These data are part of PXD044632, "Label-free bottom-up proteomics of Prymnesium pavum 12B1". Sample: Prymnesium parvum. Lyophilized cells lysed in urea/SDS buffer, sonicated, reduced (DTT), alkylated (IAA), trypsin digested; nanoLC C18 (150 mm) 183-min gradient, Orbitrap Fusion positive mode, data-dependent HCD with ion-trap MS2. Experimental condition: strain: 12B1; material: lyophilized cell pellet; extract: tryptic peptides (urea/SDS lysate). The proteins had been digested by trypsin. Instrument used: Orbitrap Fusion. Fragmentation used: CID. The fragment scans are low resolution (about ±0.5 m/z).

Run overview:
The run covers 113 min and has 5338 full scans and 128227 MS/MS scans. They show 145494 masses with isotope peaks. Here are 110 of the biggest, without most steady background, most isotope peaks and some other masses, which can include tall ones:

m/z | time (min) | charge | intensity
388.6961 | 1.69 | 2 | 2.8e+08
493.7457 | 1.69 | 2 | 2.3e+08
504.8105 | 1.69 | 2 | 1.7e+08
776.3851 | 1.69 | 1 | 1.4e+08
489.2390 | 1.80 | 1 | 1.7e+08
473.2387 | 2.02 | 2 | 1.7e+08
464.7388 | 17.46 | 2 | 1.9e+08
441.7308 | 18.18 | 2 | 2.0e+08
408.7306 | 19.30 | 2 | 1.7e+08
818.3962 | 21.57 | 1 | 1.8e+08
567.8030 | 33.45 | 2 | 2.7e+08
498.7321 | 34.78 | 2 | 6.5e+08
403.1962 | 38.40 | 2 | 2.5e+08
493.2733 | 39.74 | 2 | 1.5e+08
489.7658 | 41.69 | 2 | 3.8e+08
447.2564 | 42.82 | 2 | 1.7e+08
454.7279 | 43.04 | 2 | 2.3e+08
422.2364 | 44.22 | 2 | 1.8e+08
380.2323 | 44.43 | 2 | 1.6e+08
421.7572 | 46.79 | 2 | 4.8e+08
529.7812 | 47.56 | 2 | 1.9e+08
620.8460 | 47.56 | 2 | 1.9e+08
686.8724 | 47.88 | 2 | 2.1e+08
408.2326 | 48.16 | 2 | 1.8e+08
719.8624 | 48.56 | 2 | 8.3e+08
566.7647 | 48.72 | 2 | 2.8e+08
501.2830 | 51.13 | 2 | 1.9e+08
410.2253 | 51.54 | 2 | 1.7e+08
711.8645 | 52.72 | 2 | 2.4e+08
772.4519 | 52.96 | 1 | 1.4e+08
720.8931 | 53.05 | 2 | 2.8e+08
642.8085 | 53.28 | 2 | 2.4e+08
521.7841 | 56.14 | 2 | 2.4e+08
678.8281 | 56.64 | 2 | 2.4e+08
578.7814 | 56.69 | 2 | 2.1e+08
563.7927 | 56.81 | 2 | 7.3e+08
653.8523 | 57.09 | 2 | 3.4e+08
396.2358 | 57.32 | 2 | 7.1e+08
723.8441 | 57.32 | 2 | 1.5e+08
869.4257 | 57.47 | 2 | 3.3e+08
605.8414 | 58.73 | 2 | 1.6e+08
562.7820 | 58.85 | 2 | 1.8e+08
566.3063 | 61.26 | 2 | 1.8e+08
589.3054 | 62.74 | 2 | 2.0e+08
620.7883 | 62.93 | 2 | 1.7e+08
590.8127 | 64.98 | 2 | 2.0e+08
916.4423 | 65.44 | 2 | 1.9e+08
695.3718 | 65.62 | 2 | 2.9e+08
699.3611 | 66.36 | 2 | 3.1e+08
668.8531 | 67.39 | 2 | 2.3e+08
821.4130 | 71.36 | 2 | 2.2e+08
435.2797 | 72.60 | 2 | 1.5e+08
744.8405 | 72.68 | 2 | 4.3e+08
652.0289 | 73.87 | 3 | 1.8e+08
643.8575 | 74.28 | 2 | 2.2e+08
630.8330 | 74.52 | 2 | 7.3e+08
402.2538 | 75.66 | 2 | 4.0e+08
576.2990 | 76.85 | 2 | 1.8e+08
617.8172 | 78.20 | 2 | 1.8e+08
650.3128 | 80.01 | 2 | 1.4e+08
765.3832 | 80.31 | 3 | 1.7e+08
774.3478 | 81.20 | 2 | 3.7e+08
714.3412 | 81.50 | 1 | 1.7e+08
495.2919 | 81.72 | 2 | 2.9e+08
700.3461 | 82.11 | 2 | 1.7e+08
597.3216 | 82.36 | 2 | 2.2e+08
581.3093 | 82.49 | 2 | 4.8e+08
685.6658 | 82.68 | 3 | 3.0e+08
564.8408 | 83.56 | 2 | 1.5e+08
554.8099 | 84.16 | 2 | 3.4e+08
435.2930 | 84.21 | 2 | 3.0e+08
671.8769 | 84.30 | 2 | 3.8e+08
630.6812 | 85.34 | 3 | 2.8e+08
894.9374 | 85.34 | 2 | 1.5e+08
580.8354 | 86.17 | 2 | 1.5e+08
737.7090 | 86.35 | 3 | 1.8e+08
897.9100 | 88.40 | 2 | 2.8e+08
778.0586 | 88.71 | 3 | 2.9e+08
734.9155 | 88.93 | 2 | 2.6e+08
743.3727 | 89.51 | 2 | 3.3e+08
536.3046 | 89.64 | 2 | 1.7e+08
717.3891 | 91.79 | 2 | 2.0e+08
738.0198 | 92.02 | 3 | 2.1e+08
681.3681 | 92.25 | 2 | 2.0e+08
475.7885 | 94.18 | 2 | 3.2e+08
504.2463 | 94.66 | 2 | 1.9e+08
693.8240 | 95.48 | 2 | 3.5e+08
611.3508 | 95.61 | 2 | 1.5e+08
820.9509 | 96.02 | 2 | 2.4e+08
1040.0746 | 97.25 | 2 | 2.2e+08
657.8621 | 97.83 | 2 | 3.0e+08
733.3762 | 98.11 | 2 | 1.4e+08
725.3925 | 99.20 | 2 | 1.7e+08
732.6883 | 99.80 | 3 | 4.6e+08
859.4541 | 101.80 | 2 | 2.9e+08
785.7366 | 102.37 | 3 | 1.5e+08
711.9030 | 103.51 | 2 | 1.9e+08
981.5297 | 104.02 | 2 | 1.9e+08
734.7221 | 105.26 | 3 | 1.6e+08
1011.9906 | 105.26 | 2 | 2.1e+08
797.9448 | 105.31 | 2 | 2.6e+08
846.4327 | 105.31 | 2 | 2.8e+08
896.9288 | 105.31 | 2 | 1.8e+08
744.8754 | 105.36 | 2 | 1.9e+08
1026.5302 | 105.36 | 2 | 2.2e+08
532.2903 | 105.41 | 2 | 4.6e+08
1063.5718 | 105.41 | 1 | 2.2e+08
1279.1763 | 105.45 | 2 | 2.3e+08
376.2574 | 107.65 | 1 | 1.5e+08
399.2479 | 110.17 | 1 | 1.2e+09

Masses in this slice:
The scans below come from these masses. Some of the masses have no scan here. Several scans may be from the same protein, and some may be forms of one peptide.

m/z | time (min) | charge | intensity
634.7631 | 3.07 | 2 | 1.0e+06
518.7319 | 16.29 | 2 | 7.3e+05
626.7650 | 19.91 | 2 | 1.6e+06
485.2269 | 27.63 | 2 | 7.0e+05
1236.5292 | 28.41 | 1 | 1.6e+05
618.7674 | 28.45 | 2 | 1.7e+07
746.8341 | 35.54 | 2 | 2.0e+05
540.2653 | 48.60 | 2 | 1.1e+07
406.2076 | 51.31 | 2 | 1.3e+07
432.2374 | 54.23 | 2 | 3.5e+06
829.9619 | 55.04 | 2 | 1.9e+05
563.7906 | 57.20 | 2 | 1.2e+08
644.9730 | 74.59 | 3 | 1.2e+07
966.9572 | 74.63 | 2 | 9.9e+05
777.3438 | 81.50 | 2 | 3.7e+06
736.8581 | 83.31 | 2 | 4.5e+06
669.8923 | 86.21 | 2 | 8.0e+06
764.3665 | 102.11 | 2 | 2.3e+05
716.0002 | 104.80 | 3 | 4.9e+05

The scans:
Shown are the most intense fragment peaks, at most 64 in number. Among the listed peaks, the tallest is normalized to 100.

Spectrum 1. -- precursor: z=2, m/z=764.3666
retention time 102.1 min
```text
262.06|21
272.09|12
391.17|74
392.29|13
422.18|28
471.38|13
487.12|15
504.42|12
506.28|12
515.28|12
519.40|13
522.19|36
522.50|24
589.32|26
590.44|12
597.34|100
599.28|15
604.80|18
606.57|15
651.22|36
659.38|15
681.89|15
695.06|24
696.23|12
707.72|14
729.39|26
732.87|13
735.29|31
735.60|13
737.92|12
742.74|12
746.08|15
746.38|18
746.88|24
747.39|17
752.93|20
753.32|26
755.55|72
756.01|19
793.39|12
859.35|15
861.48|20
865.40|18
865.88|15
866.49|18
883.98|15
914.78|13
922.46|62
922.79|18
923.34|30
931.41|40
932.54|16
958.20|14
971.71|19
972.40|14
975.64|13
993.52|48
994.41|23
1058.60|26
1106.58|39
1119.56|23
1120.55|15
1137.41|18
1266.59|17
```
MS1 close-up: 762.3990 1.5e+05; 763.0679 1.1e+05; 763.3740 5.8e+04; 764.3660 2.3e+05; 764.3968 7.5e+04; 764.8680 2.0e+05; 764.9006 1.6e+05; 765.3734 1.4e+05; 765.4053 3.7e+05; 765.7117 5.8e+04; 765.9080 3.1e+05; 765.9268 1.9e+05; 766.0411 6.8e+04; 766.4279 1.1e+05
Fragment ions: 391.17 = y3 | 522.19 = y4 | 651.22 = y5 | 865.40 = y7 | 922.46 = y8 | 993.52 = y9 | 1106.58 = y10 | 1266.59 = y11 | 262.06 = b2 | 422.18 = b3 | 1137.41 = b10 | 589.32 = b5-NH3 | 859.35 = b8-H2O | 1119.56 = b10-H2O | 746.38 = y6-H2O or b7-H2O | 755.55 = parent-H2O^2 | 392.29 = y3 M+1 | 590.44 = b5-NH3 M+1 | 994.41 = y9 M+1 | 1120.55 = b10-H2O M+1
Best match: FNC(cam)LAGTLEMPFK, 0.99

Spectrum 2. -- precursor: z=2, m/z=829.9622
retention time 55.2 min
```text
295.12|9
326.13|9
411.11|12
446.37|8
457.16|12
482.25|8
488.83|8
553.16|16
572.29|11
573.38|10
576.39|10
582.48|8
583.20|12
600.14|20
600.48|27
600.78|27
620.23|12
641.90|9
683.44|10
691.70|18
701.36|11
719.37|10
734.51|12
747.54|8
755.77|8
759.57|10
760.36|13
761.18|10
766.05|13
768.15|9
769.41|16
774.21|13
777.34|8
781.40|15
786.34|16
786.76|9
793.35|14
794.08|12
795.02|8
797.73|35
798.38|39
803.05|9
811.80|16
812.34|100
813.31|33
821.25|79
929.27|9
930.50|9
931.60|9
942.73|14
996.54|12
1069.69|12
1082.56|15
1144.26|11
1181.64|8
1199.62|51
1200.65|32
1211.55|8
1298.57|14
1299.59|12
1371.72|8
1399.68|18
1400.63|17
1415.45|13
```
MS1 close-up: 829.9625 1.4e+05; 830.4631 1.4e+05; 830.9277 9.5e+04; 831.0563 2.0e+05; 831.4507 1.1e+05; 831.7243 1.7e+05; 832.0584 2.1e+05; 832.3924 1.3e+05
Fragment ions: 576.39 = y6 | 734.51 = y8 | 930.50 = y10 | 996.54 = b10 | 1298.57 = b14 | 1399.68 = b15 | 1069.69 = y11-NH3 | 755.77 = y16-H2O^2 | 446.37 = a5 | 701.36 = a7 | 821.25 = parent-H2O^2 | 1299.59 = b14 M+1 | 1400.63 = b15 M+1
Best match: MLGATVRPVASGSATLK, 0.90

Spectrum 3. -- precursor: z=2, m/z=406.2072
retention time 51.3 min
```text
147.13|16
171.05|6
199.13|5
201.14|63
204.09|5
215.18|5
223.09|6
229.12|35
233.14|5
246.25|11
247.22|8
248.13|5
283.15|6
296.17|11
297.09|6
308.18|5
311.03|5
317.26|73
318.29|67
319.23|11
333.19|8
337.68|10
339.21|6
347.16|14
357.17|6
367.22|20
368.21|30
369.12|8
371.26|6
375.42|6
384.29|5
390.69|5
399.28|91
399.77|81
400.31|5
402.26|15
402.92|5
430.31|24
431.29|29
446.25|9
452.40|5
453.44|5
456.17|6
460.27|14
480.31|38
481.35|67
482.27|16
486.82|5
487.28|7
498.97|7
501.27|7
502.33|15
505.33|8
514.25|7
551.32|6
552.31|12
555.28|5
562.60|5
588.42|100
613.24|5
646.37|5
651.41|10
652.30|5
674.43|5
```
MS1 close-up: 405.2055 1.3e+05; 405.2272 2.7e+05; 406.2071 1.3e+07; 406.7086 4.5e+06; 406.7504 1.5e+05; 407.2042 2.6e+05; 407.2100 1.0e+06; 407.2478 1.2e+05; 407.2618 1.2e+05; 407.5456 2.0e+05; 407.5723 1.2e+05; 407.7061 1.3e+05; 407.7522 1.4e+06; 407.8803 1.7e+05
Fragment ions: nothing assigned
Best match: unassigned

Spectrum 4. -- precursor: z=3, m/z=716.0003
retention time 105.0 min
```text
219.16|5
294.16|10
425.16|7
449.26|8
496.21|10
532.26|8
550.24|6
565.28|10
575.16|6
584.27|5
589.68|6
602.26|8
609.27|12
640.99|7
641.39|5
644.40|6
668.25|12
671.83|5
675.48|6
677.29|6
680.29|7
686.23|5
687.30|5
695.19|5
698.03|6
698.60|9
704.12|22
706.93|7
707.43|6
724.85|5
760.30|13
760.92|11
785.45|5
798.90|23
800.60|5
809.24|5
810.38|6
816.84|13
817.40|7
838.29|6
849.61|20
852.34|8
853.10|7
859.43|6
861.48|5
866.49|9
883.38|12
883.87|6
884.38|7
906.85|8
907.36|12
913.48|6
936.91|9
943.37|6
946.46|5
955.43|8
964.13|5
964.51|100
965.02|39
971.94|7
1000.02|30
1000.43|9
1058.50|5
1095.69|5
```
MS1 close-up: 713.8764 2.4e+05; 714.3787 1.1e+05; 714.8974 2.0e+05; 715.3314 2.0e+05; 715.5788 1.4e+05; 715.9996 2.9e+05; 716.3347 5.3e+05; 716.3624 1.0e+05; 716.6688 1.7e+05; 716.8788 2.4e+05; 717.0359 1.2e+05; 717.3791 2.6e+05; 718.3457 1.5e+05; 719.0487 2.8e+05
Fragment ions: 294.16 = y2 | 565.28 = y5 | 866.49 = y8 | 602.26 = y11^2 | 798.90 = y14^2 | 849.61 = y15^2 | 907.36 = y16^2 | 964.51 = y17^2 | 1000.02 = y18^2 | 219.16 = b2 | 449.26 = b4 | 550.24 = b5 | 943.37 = b8 | 584.27 = b10^2 | 640.99 = b11^2 | 955.43 = y17-H2O^2 | 532.26 = b5-H2O | 695.19 = b6-H2O
Best match: FADDTYTESHISTIGVDFK, 0.99

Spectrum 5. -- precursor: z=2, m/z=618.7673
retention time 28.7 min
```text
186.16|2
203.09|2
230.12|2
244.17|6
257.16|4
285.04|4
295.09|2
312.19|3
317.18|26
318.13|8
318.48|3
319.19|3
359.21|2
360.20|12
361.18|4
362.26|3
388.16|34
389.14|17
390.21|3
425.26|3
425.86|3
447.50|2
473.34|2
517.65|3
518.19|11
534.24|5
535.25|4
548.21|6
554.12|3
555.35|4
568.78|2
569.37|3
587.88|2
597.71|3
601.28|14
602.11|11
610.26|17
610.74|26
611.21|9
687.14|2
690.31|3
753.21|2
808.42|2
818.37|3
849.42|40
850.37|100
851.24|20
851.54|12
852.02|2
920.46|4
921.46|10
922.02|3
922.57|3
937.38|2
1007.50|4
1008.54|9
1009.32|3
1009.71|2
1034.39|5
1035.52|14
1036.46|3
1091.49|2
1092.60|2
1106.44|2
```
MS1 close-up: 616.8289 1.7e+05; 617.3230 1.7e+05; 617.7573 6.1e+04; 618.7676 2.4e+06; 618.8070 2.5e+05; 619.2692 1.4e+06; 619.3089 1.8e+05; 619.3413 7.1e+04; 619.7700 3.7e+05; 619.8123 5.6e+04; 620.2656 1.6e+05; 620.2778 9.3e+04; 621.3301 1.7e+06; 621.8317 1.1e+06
Fragment ions: 534.24 = y5 | 849.42 = y8 | 425.26 = y8^2 | 920.46 = y9 | 1034.39 = y10 | 518.19 = y10^2 | 203.09 = b2 | 317.18 = b3 | 388.16 = b4 | 244.17 = y2-NH3 | 554.12 = b6-H2O | 555.35 = b6-NH3 | 360.20 = a4 | 610.74 = parent-NH3^2
Best match: MANAPSMSEGNK, 0.99

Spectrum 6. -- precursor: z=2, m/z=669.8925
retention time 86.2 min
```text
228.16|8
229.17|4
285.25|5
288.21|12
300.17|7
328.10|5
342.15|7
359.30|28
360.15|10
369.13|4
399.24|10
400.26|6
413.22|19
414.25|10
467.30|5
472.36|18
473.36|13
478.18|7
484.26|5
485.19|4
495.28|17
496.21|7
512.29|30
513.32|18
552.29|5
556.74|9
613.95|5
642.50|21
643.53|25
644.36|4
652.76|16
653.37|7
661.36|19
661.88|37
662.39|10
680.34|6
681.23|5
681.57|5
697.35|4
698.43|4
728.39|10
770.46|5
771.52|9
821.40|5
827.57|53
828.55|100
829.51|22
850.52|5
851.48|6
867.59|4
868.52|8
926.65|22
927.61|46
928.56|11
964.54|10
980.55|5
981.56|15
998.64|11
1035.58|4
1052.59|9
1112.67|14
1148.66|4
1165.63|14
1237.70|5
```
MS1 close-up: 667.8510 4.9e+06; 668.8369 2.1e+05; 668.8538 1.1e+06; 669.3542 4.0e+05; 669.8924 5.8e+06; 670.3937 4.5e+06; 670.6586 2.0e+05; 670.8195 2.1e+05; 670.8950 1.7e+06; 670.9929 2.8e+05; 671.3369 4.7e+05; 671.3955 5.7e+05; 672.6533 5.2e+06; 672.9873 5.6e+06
Fragment ions: 288.21 = y2 | 359.30 = y3 | 472.36 = y4 | 642.50 = y6 | 770.46 = y7 | 827.57 = y8 | 926.65 = y9 | 228.16 = b2 | 342.15 = b3 | 413.22 = b4 | 512.29 = b5 | 697.35 = b7 | 867.59 = b9 | 980.55 = b10 | 495.28 = b5-NH3 | 552.29 = b6-NH3 | 680.34 = b7-NH3 | 850.52 = b9-NH3 | 484.26 = a5 | 661.88 = parent-NH3^2 | 360.15 = y3 M+1 | 496.21 = b5-NH3 M+1
Best match: INNAVGQGLLALR, 0.99

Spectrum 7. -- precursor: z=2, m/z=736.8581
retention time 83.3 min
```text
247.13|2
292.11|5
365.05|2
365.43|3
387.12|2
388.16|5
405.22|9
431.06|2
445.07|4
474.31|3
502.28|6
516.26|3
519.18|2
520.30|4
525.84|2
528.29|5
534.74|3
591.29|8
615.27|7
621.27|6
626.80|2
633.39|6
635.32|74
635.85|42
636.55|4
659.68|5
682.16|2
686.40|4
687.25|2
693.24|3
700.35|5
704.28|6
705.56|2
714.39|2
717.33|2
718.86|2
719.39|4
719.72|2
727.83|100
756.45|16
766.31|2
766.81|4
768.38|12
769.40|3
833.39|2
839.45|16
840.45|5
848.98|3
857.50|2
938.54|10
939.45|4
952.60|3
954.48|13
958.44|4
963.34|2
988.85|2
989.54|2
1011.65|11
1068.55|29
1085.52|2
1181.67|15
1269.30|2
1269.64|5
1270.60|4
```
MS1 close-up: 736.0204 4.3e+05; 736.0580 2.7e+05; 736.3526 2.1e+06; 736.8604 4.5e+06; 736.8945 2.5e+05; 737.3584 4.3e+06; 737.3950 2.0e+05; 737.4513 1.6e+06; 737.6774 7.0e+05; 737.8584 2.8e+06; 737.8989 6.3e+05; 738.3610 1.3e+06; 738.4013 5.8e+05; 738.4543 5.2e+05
Fragment ions: 528.29 = y4 | 756.45 = y6 | 857.50 = y7 | 954.48 = y8 | 1011.65 = y9 | 1068.55 = y10 | 534.74 = y10^2 | 1181.67 = y11 | 591.29 = y11^2 | 292.11 = b2 | 405.22 = b3 | 519.18 = b5 | 839.45 = y7-H2O | 388.16 = b3-NH3 | 502.28 = b5-NH3 | 700.35 = b7-NH3 | 727.83 = parent-H2O^2
Best match: QYIGGPTPMYFAK, 0.99

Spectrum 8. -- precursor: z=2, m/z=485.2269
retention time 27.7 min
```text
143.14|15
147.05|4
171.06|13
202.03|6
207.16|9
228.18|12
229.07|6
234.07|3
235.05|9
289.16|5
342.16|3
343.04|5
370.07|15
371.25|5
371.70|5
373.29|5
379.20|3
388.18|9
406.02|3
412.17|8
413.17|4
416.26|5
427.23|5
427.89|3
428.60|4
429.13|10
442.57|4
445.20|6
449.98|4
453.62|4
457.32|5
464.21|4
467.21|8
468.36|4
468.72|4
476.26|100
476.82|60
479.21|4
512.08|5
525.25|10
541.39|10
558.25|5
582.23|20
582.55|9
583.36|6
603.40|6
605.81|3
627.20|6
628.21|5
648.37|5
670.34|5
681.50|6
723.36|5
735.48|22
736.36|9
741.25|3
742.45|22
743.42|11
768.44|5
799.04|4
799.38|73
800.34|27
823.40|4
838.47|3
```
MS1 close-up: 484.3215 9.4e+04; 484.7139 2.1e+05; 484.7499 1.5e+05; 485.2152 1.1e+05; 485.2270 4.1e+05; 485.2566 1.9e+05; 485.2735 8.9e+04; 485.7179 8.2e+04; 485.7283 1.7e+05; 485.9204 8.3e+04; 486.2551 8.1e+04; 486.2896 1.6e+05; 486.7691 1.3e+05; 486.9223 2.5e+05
Fragment ions: 742.45 = y6 | 371.70 = y6^2 | 799.38 = y7 | 171.06 = b2 | 228.18 = b3 | 736.36 = b7 | 823.40 = b8 | 379.20 = y3-H2O | 143.14 = a2 | 416.26 = a5 | 476.26 = parent-H2O^2 | 743.42 = y6 M+1 | 800.34 = y7 M+1
Best match: GIGDTEYSK, 0.98

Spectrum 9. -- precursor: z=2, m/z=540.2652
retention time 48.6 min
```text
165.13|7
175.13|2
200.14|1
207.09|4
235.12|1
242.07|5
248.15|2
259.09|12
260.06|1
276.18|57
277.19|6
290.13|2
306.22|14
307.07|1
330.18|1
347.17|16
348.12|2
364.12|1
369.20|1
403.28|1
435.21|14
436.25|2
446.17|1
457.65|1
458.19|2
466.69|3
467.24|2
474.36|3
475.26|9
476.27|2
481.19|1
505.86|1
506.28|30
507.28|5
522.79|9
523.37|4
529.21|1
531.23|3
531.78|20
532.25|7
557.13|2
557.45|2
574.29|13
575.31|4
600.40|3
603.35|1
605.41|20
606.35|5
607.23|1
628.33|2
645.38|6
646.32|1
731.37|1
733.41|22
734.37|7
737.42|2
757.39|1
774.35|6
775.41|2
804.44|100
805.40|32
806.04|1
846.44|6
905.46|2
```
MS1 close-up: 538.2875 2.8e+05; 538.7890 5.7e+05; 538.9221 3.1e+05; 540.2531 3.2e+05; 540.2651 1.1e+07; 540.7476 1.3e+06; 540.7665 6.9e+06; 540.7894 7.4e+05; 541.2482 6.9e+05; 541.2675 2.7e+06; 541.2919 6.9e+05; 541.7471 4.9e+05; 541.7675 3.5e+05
Fragment ions: 175.13 = y1 | 306.22 = y2 | 435.21 = y3 | 506.28 = y4 | 605.41 = y5 | 733.41 = y6 | 804.44 = y7 | 466.69 = y8^2 | 276.18 = b2 | 347.17 = b3 | 475.26 = b4 | 574.29 = b5 | 645.38 = b6 | 774.35 = b7 | 259.09 = b2-NH3 | 458.19 = b4-NH3 | 531.23 = parent-H2O^2 | 436.25 = y3 M+1 | 476.27 = b4 M+1 | 507.28 = y4 M+1 | 575.31 = b5 M+1 | 606.35 = y5 M+1 | 646.32 = b6 M+1 | 734.37 = y6 M+1 | 775.41 = b7 M+1 | 805.40 = y7 M+1
Best match: FQAQVAEMR, 0.99

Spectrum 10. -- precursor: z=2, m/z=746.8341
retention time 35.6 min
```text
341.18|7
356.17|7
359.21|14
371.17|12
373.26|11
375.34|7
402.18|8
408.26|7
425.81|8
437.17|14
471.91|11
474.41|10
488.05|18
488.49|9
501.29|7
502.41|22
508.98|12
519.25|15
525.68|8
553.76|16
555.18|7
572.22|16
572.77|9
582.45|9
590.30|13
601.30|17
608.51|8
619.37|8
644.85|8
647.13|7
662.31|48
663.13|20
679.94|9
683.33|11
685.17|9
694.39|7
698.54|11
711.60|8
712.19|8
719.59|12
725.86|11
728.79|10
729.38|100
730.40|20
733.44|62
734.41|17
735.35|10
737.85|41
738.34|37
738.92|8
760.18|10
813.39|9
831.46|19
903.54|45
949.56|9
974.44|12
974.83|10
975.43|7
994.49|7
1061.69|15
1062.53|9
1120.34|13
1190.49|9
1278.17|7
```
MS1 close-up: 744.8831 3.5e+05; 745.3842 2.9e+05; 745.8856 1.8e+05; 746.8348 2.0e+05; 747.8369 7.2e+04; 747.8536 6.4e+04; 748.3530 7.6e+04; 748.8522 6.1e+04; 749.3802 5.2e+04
Fragment ions: 373.26 = y3 | 502.41 = y4 | 662.31 = y5 | 733.44 = y6 | 903.54 = y8 | 974.44 = y9 | 488.05 = y9^2 | 1061.69 = y10 | 1190.49 = y11 | 519.25 = b6 | 590.30 = b7 | 831.46 = b10 | 356.17 = y3-NH3 | 501.29 = b6-H2O | 572.22 = b7-H2O | 813.39 = b10-H2O | 619.37 = a8 | 737.85 = parent-H2O^2 | 663.13 = y5 M+1 | 734.41 = y6 M+1 | 1062.53 = y10 M+1
Best match: GGTSESAGLAC(cam)EPTR, 0.99

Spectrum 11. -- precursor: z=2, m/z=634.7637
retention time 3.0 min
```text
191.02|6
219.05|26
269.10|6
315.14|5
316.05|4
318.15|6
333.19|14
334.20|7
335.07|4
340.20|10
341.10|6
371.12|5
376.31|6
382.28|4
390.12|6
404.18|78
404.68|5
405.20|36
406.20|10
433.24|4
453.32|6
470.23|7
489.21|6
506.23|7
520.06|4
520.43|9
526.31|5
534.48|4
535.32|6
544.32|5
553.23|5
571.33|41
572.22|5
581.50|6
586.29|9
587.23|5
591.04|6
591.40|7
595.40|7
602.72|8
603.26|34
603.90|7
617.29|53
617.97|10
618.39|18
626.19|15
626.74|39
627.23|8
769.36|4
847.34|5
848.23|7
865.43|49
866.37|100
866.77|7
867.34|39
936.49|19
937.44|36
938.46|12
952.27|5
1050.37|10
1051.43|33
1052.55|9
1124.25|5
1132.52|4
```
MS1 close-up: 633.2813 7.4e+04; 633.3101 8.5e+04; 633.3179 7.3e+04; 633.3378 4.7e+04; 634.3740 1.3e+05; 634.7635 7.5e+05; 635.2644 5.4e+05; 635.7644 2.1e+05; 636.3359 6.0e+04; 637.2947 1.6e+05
Fragment ions: 318.15 = y3 | 865.43 = y8 | 433.24 = y8^2 | 936.49 = y9 | 1050.37 = y10 | 219.05 = b2 | 333.19 = b3 | 404.18 = b4 | 847.34 = y8-H2O | 315.14 = b3-H2O | 626.74 = parent-NH3^2
Best match: M(ox)ANAPSM(ox)SEGNK, 0.99

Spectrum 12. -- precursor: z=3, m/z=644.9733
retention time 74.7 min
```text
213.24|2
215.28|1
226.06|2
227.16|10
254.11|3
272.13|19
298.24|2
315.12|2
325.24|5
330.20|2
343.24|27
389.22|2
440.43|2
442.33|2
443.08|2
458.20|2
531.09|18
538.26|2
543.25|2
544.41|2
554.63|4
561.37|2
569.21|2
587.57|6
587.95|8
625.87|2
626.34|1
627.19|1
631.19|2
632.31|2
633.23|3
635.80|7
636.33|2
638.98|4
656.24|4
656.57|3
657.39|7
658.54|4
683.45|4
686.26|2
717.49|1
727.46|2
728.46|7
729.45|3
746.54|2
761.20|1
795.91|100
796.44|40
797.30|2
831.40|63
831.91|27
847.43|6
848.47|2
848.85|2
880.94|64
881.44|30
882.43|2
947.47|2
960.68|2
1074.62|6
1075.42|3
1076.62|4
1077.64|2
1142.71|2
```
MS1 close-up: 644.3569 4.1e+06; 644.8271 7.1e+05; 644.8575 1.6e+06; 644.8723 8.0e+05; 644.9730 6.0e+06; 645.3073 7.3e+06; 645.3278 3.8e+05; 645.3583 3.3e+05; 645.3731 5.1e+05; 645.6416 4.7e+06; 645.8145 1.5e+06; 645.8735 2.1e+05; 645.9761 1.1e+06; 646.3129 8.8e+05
Fragment ions: 569.21 = y11^2 | 795.91 = y15^2 | 531.09 = y15^3 | 831.40 = y16^2 | 880.94 = y17^2 | 587.95 = y17^3 | 343.24 = b4 | 796.44 = b8 | 656.57 = b13^2 | 254.11 = b3-H2O | 325.24 = b4-H2O | 272.13 = b3 or y3-NH3 | 797.30 = b8 M+1
Best match: TAVAPQDLSGSHFGEFGGR, 0.90

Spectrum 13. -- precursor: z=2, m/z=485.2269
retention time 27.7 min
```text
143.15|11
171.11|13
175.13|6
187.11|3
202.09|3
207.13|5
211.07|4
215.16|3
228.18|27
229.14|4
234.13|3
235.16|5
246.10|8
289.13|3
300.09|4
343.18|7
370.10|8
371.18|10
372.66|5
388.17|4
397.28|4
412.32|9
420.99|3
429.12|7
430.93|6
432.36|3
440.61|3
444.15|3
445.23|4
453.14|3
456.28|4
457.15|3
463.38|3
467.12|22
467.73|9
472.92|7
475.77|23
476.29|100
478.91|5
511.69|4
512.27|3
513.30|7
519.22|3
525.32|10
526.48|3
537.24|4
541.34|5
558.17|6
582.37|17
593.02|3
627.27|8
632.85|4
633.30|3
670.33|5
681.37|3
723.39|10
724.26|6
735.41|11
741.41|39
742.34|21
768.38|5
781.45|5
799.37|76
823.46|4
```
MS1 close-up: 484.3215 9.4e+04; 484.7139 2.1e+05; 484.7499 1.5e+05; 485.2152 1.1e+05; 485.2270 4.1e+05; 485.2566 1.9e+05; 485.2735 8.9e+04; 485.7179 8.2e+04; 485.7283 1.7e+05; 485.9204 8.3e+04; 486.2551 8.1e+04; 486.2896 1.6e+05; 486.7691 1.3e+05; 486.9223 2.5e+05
Same precursor as scan 8 and at about the same time. Recurring here: that scan's b2, b3, b8, y6 and y7.
Fragment ions: 234.13 = y2 | 397.28 = y3 | 627.27 = y5 | 742.34 = y6 | 799.37 = y7 | 171.11 = b2 | 228.18 = b3 | 343.18 = b4 | 444.15 = b5 | 823.46 = b8 | 781.45 = y7-H2O | 143.15 = a2 | 476.29 = parent-H2O^2
Best match: GIGDTEYSK, 0.99

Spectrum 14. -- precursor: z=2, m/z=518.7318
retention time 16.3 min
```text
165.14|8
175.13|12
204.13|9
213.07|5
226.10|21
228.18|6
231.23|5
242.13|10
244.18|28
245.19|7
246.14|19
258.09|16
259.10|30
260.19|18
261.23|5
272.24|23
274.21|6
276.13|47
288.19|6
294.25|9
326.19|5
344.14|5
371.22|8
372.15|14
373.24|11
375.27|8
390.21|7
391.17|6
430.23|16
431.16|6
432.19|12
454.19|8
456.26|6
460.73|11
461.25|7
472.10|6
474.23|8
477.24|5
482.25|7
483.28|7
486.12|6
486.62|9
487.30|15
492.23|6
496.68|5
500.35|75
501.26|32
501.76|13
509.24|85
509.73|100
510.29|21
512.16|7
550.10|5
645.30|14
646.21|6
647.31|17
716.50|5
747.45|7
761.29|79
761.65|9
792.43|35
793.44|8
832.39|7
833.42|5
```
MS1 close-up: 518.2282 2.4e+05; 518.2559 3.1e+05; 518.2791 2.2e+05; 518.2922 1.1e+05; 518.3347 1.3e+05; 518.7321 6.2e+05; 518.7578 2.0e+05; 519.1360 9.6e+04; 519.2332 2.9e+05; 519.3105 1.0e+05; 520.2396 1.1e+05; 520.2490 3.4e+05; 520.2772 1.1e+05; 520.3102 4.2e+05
Fragment ions: 175.13 = y1 | 272.24 = y2 | 430.23 = y4 | 487.30 = y5 | 244.18 = y5^2 | 647.31 = y6 | 761.29 = y7 | 276.13 = b2 | 390.21 = b3 | 550.10 = b4 | 258.09 = b2-H2O | 259.10 = b2-NH3 | 372.15 = b3-H2O | 747.45 = b7-H2O | 509.73 = parent-H2O^2
Best match: FQNC(cam)GGTPR, 0.99

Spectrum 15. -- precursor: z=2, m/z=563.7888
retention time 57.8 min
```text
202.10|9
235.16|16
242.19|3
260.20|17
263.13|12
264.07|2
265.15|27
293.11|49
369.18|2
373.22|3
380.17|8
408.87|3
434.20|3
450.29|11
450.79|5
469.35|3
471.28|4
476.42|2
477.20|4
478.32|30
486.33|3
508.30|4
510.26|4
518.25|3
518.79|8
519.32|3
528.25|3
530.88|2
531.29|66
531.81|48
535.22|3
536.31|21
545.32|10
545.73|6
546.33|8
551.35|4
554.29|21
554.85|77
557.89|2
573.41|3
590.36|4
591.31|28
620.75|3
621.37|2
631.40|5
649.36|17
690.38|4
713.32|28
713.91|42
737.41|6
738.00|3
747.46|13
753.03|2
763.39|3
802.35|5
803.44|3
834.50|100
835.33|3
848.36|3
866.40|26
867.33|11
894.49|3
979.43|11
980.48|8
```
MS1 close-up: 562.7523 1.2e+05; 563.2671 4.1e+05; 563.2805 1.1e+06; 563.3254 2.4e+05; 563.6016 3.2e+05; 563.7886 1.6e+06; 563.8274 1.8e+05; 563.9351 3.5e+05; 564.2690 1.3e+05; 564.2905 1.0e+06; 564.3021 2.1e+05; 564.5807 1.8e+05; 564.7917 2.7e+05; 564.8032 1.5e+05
Fragment ions: nothing assigned
Best match: not identified

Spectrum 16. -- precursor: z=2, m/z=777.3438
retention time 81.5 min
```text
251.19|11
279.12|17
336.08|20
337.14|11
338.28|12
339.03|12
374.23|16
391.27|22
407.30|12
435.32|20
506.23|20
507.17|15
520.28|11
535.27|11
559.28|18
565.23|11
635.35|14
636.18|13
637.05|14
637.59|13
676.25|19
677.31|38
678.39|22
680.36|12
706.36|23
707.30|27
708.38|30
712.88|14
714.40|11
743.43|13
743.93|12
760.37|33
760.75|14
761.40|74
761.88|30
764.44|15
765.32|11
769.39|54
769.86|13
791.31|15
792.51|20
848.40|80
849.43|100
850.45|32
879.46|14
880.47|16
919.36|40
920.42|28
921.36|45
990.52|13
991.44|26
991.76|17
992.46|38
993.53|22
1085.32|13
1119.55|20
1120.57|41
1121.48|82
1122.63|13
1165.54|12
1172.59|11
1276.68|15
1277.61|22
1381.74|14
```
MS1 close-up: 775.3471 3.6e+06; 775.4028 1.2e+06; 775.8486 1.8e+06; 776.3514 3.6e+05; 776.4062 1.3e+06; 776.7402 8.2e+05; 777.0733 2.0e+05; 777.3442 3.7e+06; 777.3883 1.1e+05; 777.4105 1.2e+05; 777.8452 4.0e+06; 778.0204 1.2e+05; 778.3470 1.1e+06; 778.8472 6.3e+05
Fragment ions: 391.27 = y3 | 506.23 = y4 | 676.25 = y6 | 791.31 = y7 | 848.40 = y8 | 919.36 = y9 | 990.52 = y10 | 1119.55 = y11 | 279.12 = b2 | 336.08 = b3 | 435.32 = b4 | 635.35 = b6 | 706.36 = b7 | 374.23 = y3-NH3 | 251.19 = a2 | 407.30 = a4 | 920.42 = y9 M+1
Best match: MFGVEAAGDGLDTDR, 0.99

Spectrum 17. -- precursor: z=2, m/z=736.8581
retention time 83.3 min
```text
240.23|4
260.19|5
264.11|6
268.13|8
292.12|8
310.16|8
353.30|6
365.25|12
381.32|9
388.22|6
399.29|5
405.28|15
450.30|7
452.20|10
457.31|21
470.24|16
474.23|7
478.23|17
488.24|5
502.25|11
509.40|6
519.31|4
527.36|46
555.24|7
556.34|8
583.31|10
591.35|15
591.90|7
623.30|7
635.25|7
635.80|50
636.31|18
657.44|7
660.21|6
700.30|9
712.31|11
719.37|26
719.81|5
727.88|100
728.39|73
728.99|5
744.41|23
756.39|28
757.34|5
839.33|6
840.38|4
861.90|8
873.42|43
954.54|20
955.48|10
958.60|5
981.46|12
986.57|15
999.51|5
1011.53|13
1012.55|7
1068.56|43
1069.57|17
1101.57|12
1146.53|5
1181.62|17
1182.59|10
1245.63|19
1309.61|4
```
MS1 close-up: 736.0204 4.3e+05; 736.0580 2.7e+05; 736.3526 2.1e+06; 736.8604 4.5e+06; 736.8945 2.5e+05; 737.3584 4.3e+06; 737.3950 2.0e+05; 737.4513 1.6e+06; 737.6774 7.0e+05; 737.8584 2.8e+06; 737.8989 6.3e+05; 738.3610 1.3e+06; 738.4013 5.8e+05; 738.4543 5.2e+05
The same precursor as scan 7 and at about the same time. Shared peaks include scan 7's b3, b5, y6, y8, y9, y10, y11 and y11^2.
Fragment ions: 365.25 = y3 | 756.39 = y6 | 954.54 = y8 | 478.23 = y8^2 | 1011.53 = y9 | 1068.56 = y10 | 1181.62 = y11 | 591.35 = y11^2 | 292.12 = b2 | 405.28 = b3 | 519.31 = b5 | 388.22 = b3-NH3 | 502.25 = b5-NH3 | 700.30 = b7-NH3 | 1309.61 = b12-NH3 | 264.11 = a2 | 727.88 = parent-H2O^2 | 757.34 = y6 M+1 | 955.48 = y8 M+1 | 1012.55 = y9 M+1 | 1069.57 = y10 M+1 | 1182.59 = y11 M+1
Best match: QYIGGPTPMYFAK, 0.98

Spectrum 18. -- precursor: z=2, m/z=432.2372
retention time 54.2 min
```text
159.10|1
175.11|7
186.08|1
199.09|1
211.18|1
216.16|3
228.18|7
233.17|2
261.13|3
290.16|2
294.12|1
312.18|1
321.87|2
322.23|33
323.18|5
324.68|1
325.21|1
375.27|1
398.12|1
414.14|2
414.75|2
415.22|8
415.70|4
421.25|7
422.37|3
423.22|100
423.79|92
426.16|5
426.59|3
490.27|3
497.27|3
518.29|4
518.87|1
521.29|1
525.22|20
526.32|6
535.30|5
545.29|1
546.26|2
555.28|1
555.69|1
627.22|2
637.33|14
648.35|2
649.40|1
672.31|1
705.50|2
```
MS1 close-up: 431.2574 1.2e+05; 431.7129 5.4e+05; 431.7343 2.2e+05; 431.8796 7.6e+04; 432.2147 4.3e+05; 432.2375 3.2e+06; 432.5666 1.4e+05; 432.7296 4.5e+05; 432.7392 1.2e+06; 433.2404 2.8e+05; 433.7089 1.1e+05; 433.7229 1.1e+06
Fragment ions: 175.11 = y1 | 322.23 = y2 | 421.25 = y3 | 535.30 = y4 | 648.35 = y5 | 216.16 = b2 | 518.29 = y4-NH3 | 426.16 = b4-NH3 | 525.22 = b5-NH3 | 415.22 = a4 | 423.22 = parent-H2O^2 | 526.32 = b5-NH3 M+1
Best match: QSLNVFR, 0.90

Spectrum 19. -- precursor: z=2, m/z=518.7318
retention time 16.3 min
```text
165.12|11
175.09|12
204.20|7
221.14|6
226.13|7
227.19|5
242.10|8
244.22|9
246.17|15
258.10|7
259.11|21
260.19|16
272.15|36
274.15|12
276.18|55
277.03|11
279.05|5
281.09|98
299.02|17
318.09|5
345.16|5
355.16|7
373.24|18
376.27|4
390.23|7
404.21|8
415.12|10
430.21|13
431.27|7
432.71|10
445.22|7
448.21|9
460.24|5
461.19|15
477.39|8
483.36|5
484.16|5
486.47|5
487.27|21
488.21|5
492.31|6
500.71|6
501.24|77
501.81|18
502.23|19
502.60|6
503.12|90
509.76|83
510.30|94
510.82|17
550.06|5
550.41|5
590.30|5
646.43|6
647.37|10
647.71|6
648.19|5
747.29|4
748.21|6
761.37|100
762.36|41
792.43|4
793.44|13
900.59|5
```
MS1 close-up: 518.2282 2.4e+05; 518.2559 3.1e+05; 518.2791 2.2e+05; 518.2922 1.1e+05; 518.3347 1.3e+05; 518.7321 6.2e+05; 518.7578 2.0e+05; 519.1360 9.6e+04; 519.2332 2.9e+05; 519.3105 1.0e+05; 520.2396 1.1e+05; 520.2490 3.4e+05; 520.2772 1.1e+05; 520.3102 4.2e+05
Same precursor as scan 14 and at about the same time. The peaks in common include scan 14's b4, y1, y2, y4, y5, y5^2, y6 and y7.
Fragment ions: 175.09 = y1 | 272.15 = y2 | 373.24 = y3 | 430.21 = y4 | 487.27 = y5 | 244.22 = y5^2 | 647.37 = y6 | 761.37 = y7 | 445.22 = y8^2 | 276.18 = b2 | 390.23 = b3 | 550.06 = b4 | 355.16 = y3-H2O | 258.10 = b2-H2O | 259.11 = b2-NH3 | 590.30 = b5-NH3 | 747.29 = b7-H2O | 748.21 = b7-NH3 | 509.76 = parent-H2O^2 | 488.21 = y5 M+1 | 762.36 = y7 M+1
Best match: FQNC(cam)GGTPR, 0.99

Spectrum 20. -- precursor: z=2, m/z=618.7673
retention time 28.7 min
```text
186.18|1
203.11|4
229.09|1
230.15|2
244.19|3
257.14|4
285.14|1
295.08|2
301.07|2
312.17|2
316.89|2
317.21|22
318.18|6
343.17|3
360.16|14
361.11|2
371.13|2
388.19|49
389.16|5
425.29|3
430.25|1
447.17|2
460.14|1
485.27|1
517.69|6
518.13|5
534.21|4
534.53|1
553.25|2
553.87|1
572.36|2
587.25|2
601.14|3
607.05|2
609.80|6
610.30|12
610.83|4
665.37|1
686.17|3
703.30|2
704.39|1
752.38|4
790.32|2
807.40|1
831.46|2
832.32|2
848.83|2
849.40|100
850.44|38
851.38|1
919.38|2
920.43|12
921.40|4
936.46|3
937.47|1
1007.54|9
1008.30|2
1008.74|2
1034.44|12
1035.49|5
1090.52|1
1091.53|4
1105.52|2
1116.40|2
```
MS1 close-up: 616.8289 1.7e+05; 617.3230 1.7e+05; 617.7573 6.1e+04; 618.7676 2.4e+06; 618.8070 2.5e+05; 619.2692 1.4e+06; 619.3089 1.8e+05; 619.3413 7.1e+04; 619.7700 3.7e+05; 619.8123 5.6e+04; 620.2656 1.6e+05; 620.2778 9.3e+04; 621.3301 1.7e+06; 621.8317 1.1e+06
The same precursor as scan 5 and at about the same time. The peaks in common include scan 5's b2, b3, b4, y5, y8, y8^2, y9 and y10.
Fragment ions: 318.18 = y3 | 534.21 = y5 | 752.38 = y7 | 849.40 = y8 | 425.29 = y8^2 | 920.43 = y9 | 1034.44 = y10 | 517.69 = y10^2 | 1105.52 = y11 | 203.11 = b2 | 317.21 = b3 | 388.19 = b4 | 703.30 = b7 | 244.19 = y2-NH3 | 371.13 = b4-NH3 | 360.16 = a4 | 609.80 = parent-H2O^2 | 389.16 = b4 M+1 | 704.39 = b7 M+1 | 850.44 = y8 M+1 | 921.40 = y9 M+1 | 1035.49 = y10 M+1
Best match: MANAPSMSEGNK, 0.99

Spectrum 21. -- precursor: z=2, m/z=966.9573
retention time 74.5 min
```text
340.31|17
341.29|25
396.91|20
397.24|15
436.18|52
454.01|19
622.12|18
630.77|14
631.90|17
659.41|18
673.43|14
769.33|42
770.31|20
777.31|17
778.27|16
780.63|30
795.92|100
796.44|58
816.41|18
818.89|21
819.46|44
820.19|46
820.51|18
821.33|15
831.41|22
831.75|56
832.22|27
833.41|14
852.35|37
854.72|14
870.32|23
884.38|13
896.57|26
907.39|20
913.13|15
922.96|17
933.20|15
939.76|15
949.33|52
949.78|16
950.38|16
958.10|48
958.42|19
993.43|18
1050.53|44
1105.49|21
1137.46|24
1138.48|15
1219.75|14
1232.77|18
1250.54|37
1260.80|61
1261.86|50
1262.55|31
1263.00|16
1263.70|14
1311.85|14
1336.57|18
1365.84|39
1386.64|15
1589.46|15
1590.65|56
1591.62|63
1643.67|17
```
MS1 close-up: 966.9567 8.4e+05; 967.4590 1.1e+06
The same neutral mass as scan 12, at another charge and at about the same time. The peaks in common include that scan's b8, y15^2 and y16^2.
Fragment ions: 436.18 = y4 | 622.12 = y6 | 769.33 = y7 | 993.43 = y9 | 1050.53 = y10 | 1137.46 = y11 | 1250.54 = y12 | 1590.65 = y15 | 795.92 = y15^2 | 831.75 = y16^2 | 796.44 = b8 | 1643.67 = y16-H2O | 958.10 = parent-H2O^2 | 770.31 = y7 M+1 | 1138.48 = y11 M+1 | 1591.62 = y15 M+1
Best match: TAVAPQDLSGSHFGEFGGR, 0.99

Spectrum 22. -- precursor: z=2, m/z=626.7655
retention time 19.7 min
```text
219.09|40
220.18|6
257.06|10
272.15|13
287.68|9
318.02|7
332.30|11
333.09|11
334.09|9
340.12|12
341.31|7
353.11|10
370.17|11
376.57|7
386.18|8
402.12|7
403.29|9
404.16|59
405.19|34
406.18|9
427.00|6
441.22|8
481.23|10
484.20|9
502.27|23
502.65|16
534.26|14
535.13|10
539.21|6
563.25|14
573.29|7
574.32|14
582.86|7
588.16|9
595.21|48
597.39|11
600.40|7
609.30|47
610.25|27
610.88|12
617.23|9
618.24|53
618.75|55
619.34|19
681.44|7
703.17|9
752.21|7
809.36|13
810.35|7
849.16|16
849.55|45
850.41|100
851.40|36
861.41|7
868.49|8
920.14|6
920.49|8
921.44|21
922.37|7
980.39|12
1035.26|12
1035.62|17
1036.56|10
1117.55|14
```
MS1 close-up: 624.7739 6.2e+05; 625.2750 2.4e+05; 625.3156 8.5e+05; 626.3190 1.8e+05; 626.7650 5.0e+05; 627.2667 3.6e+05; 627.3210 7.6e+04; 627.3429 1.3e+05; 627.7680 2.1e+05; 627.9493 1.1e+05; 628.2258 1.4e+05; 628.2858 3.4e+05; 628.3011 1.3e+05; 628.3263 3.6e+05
Compared with scan 11, the neutral mass is about 16.00 Da lighter. Recurring here: scan 11's b2, b3 and b4. Moved by the same mass: scan 11's y8 to 849.55, y9 to 920.49.
Fragment ions: 534.26 = y5 | 752.21 = y7 | 376.57 = y7^2 | 849.55 = y8 | 920.49 = y9 | 219.09 = b2 | 333.09 = b3 | 404.16 = b4 | 588.16 = b6 | 386.18 = b4-H2O | 484.20 = b5-NH3 | 618.24 = parent-H2O^2 | 618.75 = parent-NH3^2
Best match: M(ox)ANAPSMSEGNK, 0.99

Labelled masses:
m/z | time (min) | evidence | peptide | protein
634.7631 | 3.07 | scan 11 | M(ox)ANAPSM(ox)SEGNK | Uncharacterized protein (A0AB34IKP1)
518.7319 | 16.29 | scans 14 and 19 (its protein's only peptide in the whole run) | FQNC(cam)GGTPR | Sulfotransferase domain-containing protein (A0AB34IK14) (rests on one peptide)
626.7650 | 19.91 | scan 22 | M(ox)ANAPSMSEGNK | Uncharacterized protein (A0AB34IKP1)
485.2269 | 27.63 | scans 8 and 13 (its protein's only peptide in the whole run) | GIGDTEYSK | NudC domain-containing protein 1 (A0AB34JPQ7) (rests on one peptide)
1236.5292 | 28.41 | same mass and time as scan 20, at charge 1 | MANAPSMSEGNK | Uncharacterized protein (A0AB34IKP1)
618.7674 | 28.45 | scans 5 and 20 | MANAPSMSEGNK | Uncharacterized protein (A0AB34IKP1)
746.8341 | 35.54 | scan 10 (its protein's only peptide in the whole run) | GGTSESAGLAC(cam)EPTR | Uncharacterized protein (A0AB34J3J8) (rests on one peptide)
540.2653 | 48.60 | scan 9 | FQAQVAEMR | Tryptophan synthase (A0AB34J0V0)
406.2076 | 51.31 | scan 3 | not assigned | -
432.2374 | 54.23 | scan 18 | QSLNVFR | Tryptophan synthase (A0AB34J0V0)
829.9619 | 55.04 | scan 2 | MLGATVRPVASGSATLK | Tryptophan synthase (A0AB34J0V0)
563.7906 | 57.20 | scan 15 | not assigned | -
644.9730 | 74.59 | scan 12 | TAVAPQDLSGSHFGEFGGR | Tryptophan synthase (A0AB34J0V0)
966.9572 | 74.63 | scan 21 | TAVAPQDLSGSHFGEFGGR | Tryptophan synthase (A0AB34J0V0)
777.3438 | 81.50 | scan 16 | MFGVEAAGDGLDTDR | Tryptophan synthase (A0AB34J0V0)
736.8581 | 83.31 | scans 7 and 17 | QYIGGPTPMYFAK | Tryptophan synthase (A0AB34J0V0)
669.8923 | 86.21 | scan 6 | INNAVGQGLLALR | Tryptophan synthase (A0AB34J0V0)
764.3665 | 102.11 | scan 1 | FNC(cam)LAGTLEMPFK | Peptidase M14 domain-containing protein (A0AB34K6I4)
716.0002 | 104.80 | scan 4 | FADDTYTESHISTIGVDFK | Uncharacterized protein (A0AB34IKP1)

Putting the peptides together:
- Scans 2, 6, 7, 9, 12, 16, 17, 18 and 21: 7 peptides of Tryptophan synthase (AB1Y20_005804, A0AB34J0V0). These scans cover residues 295-313, 339-347, 349-361, 387-399, 441-447, 450-466 and 551-565 of its 701 residues.
- Scans 4, 5, 11, 20 and 22: 2 peptides of Uncharacterized protein (AB1Y20_011051, A0AB34IKP1). These scans cover residues 64-82 and 209-220 of its 238 residues.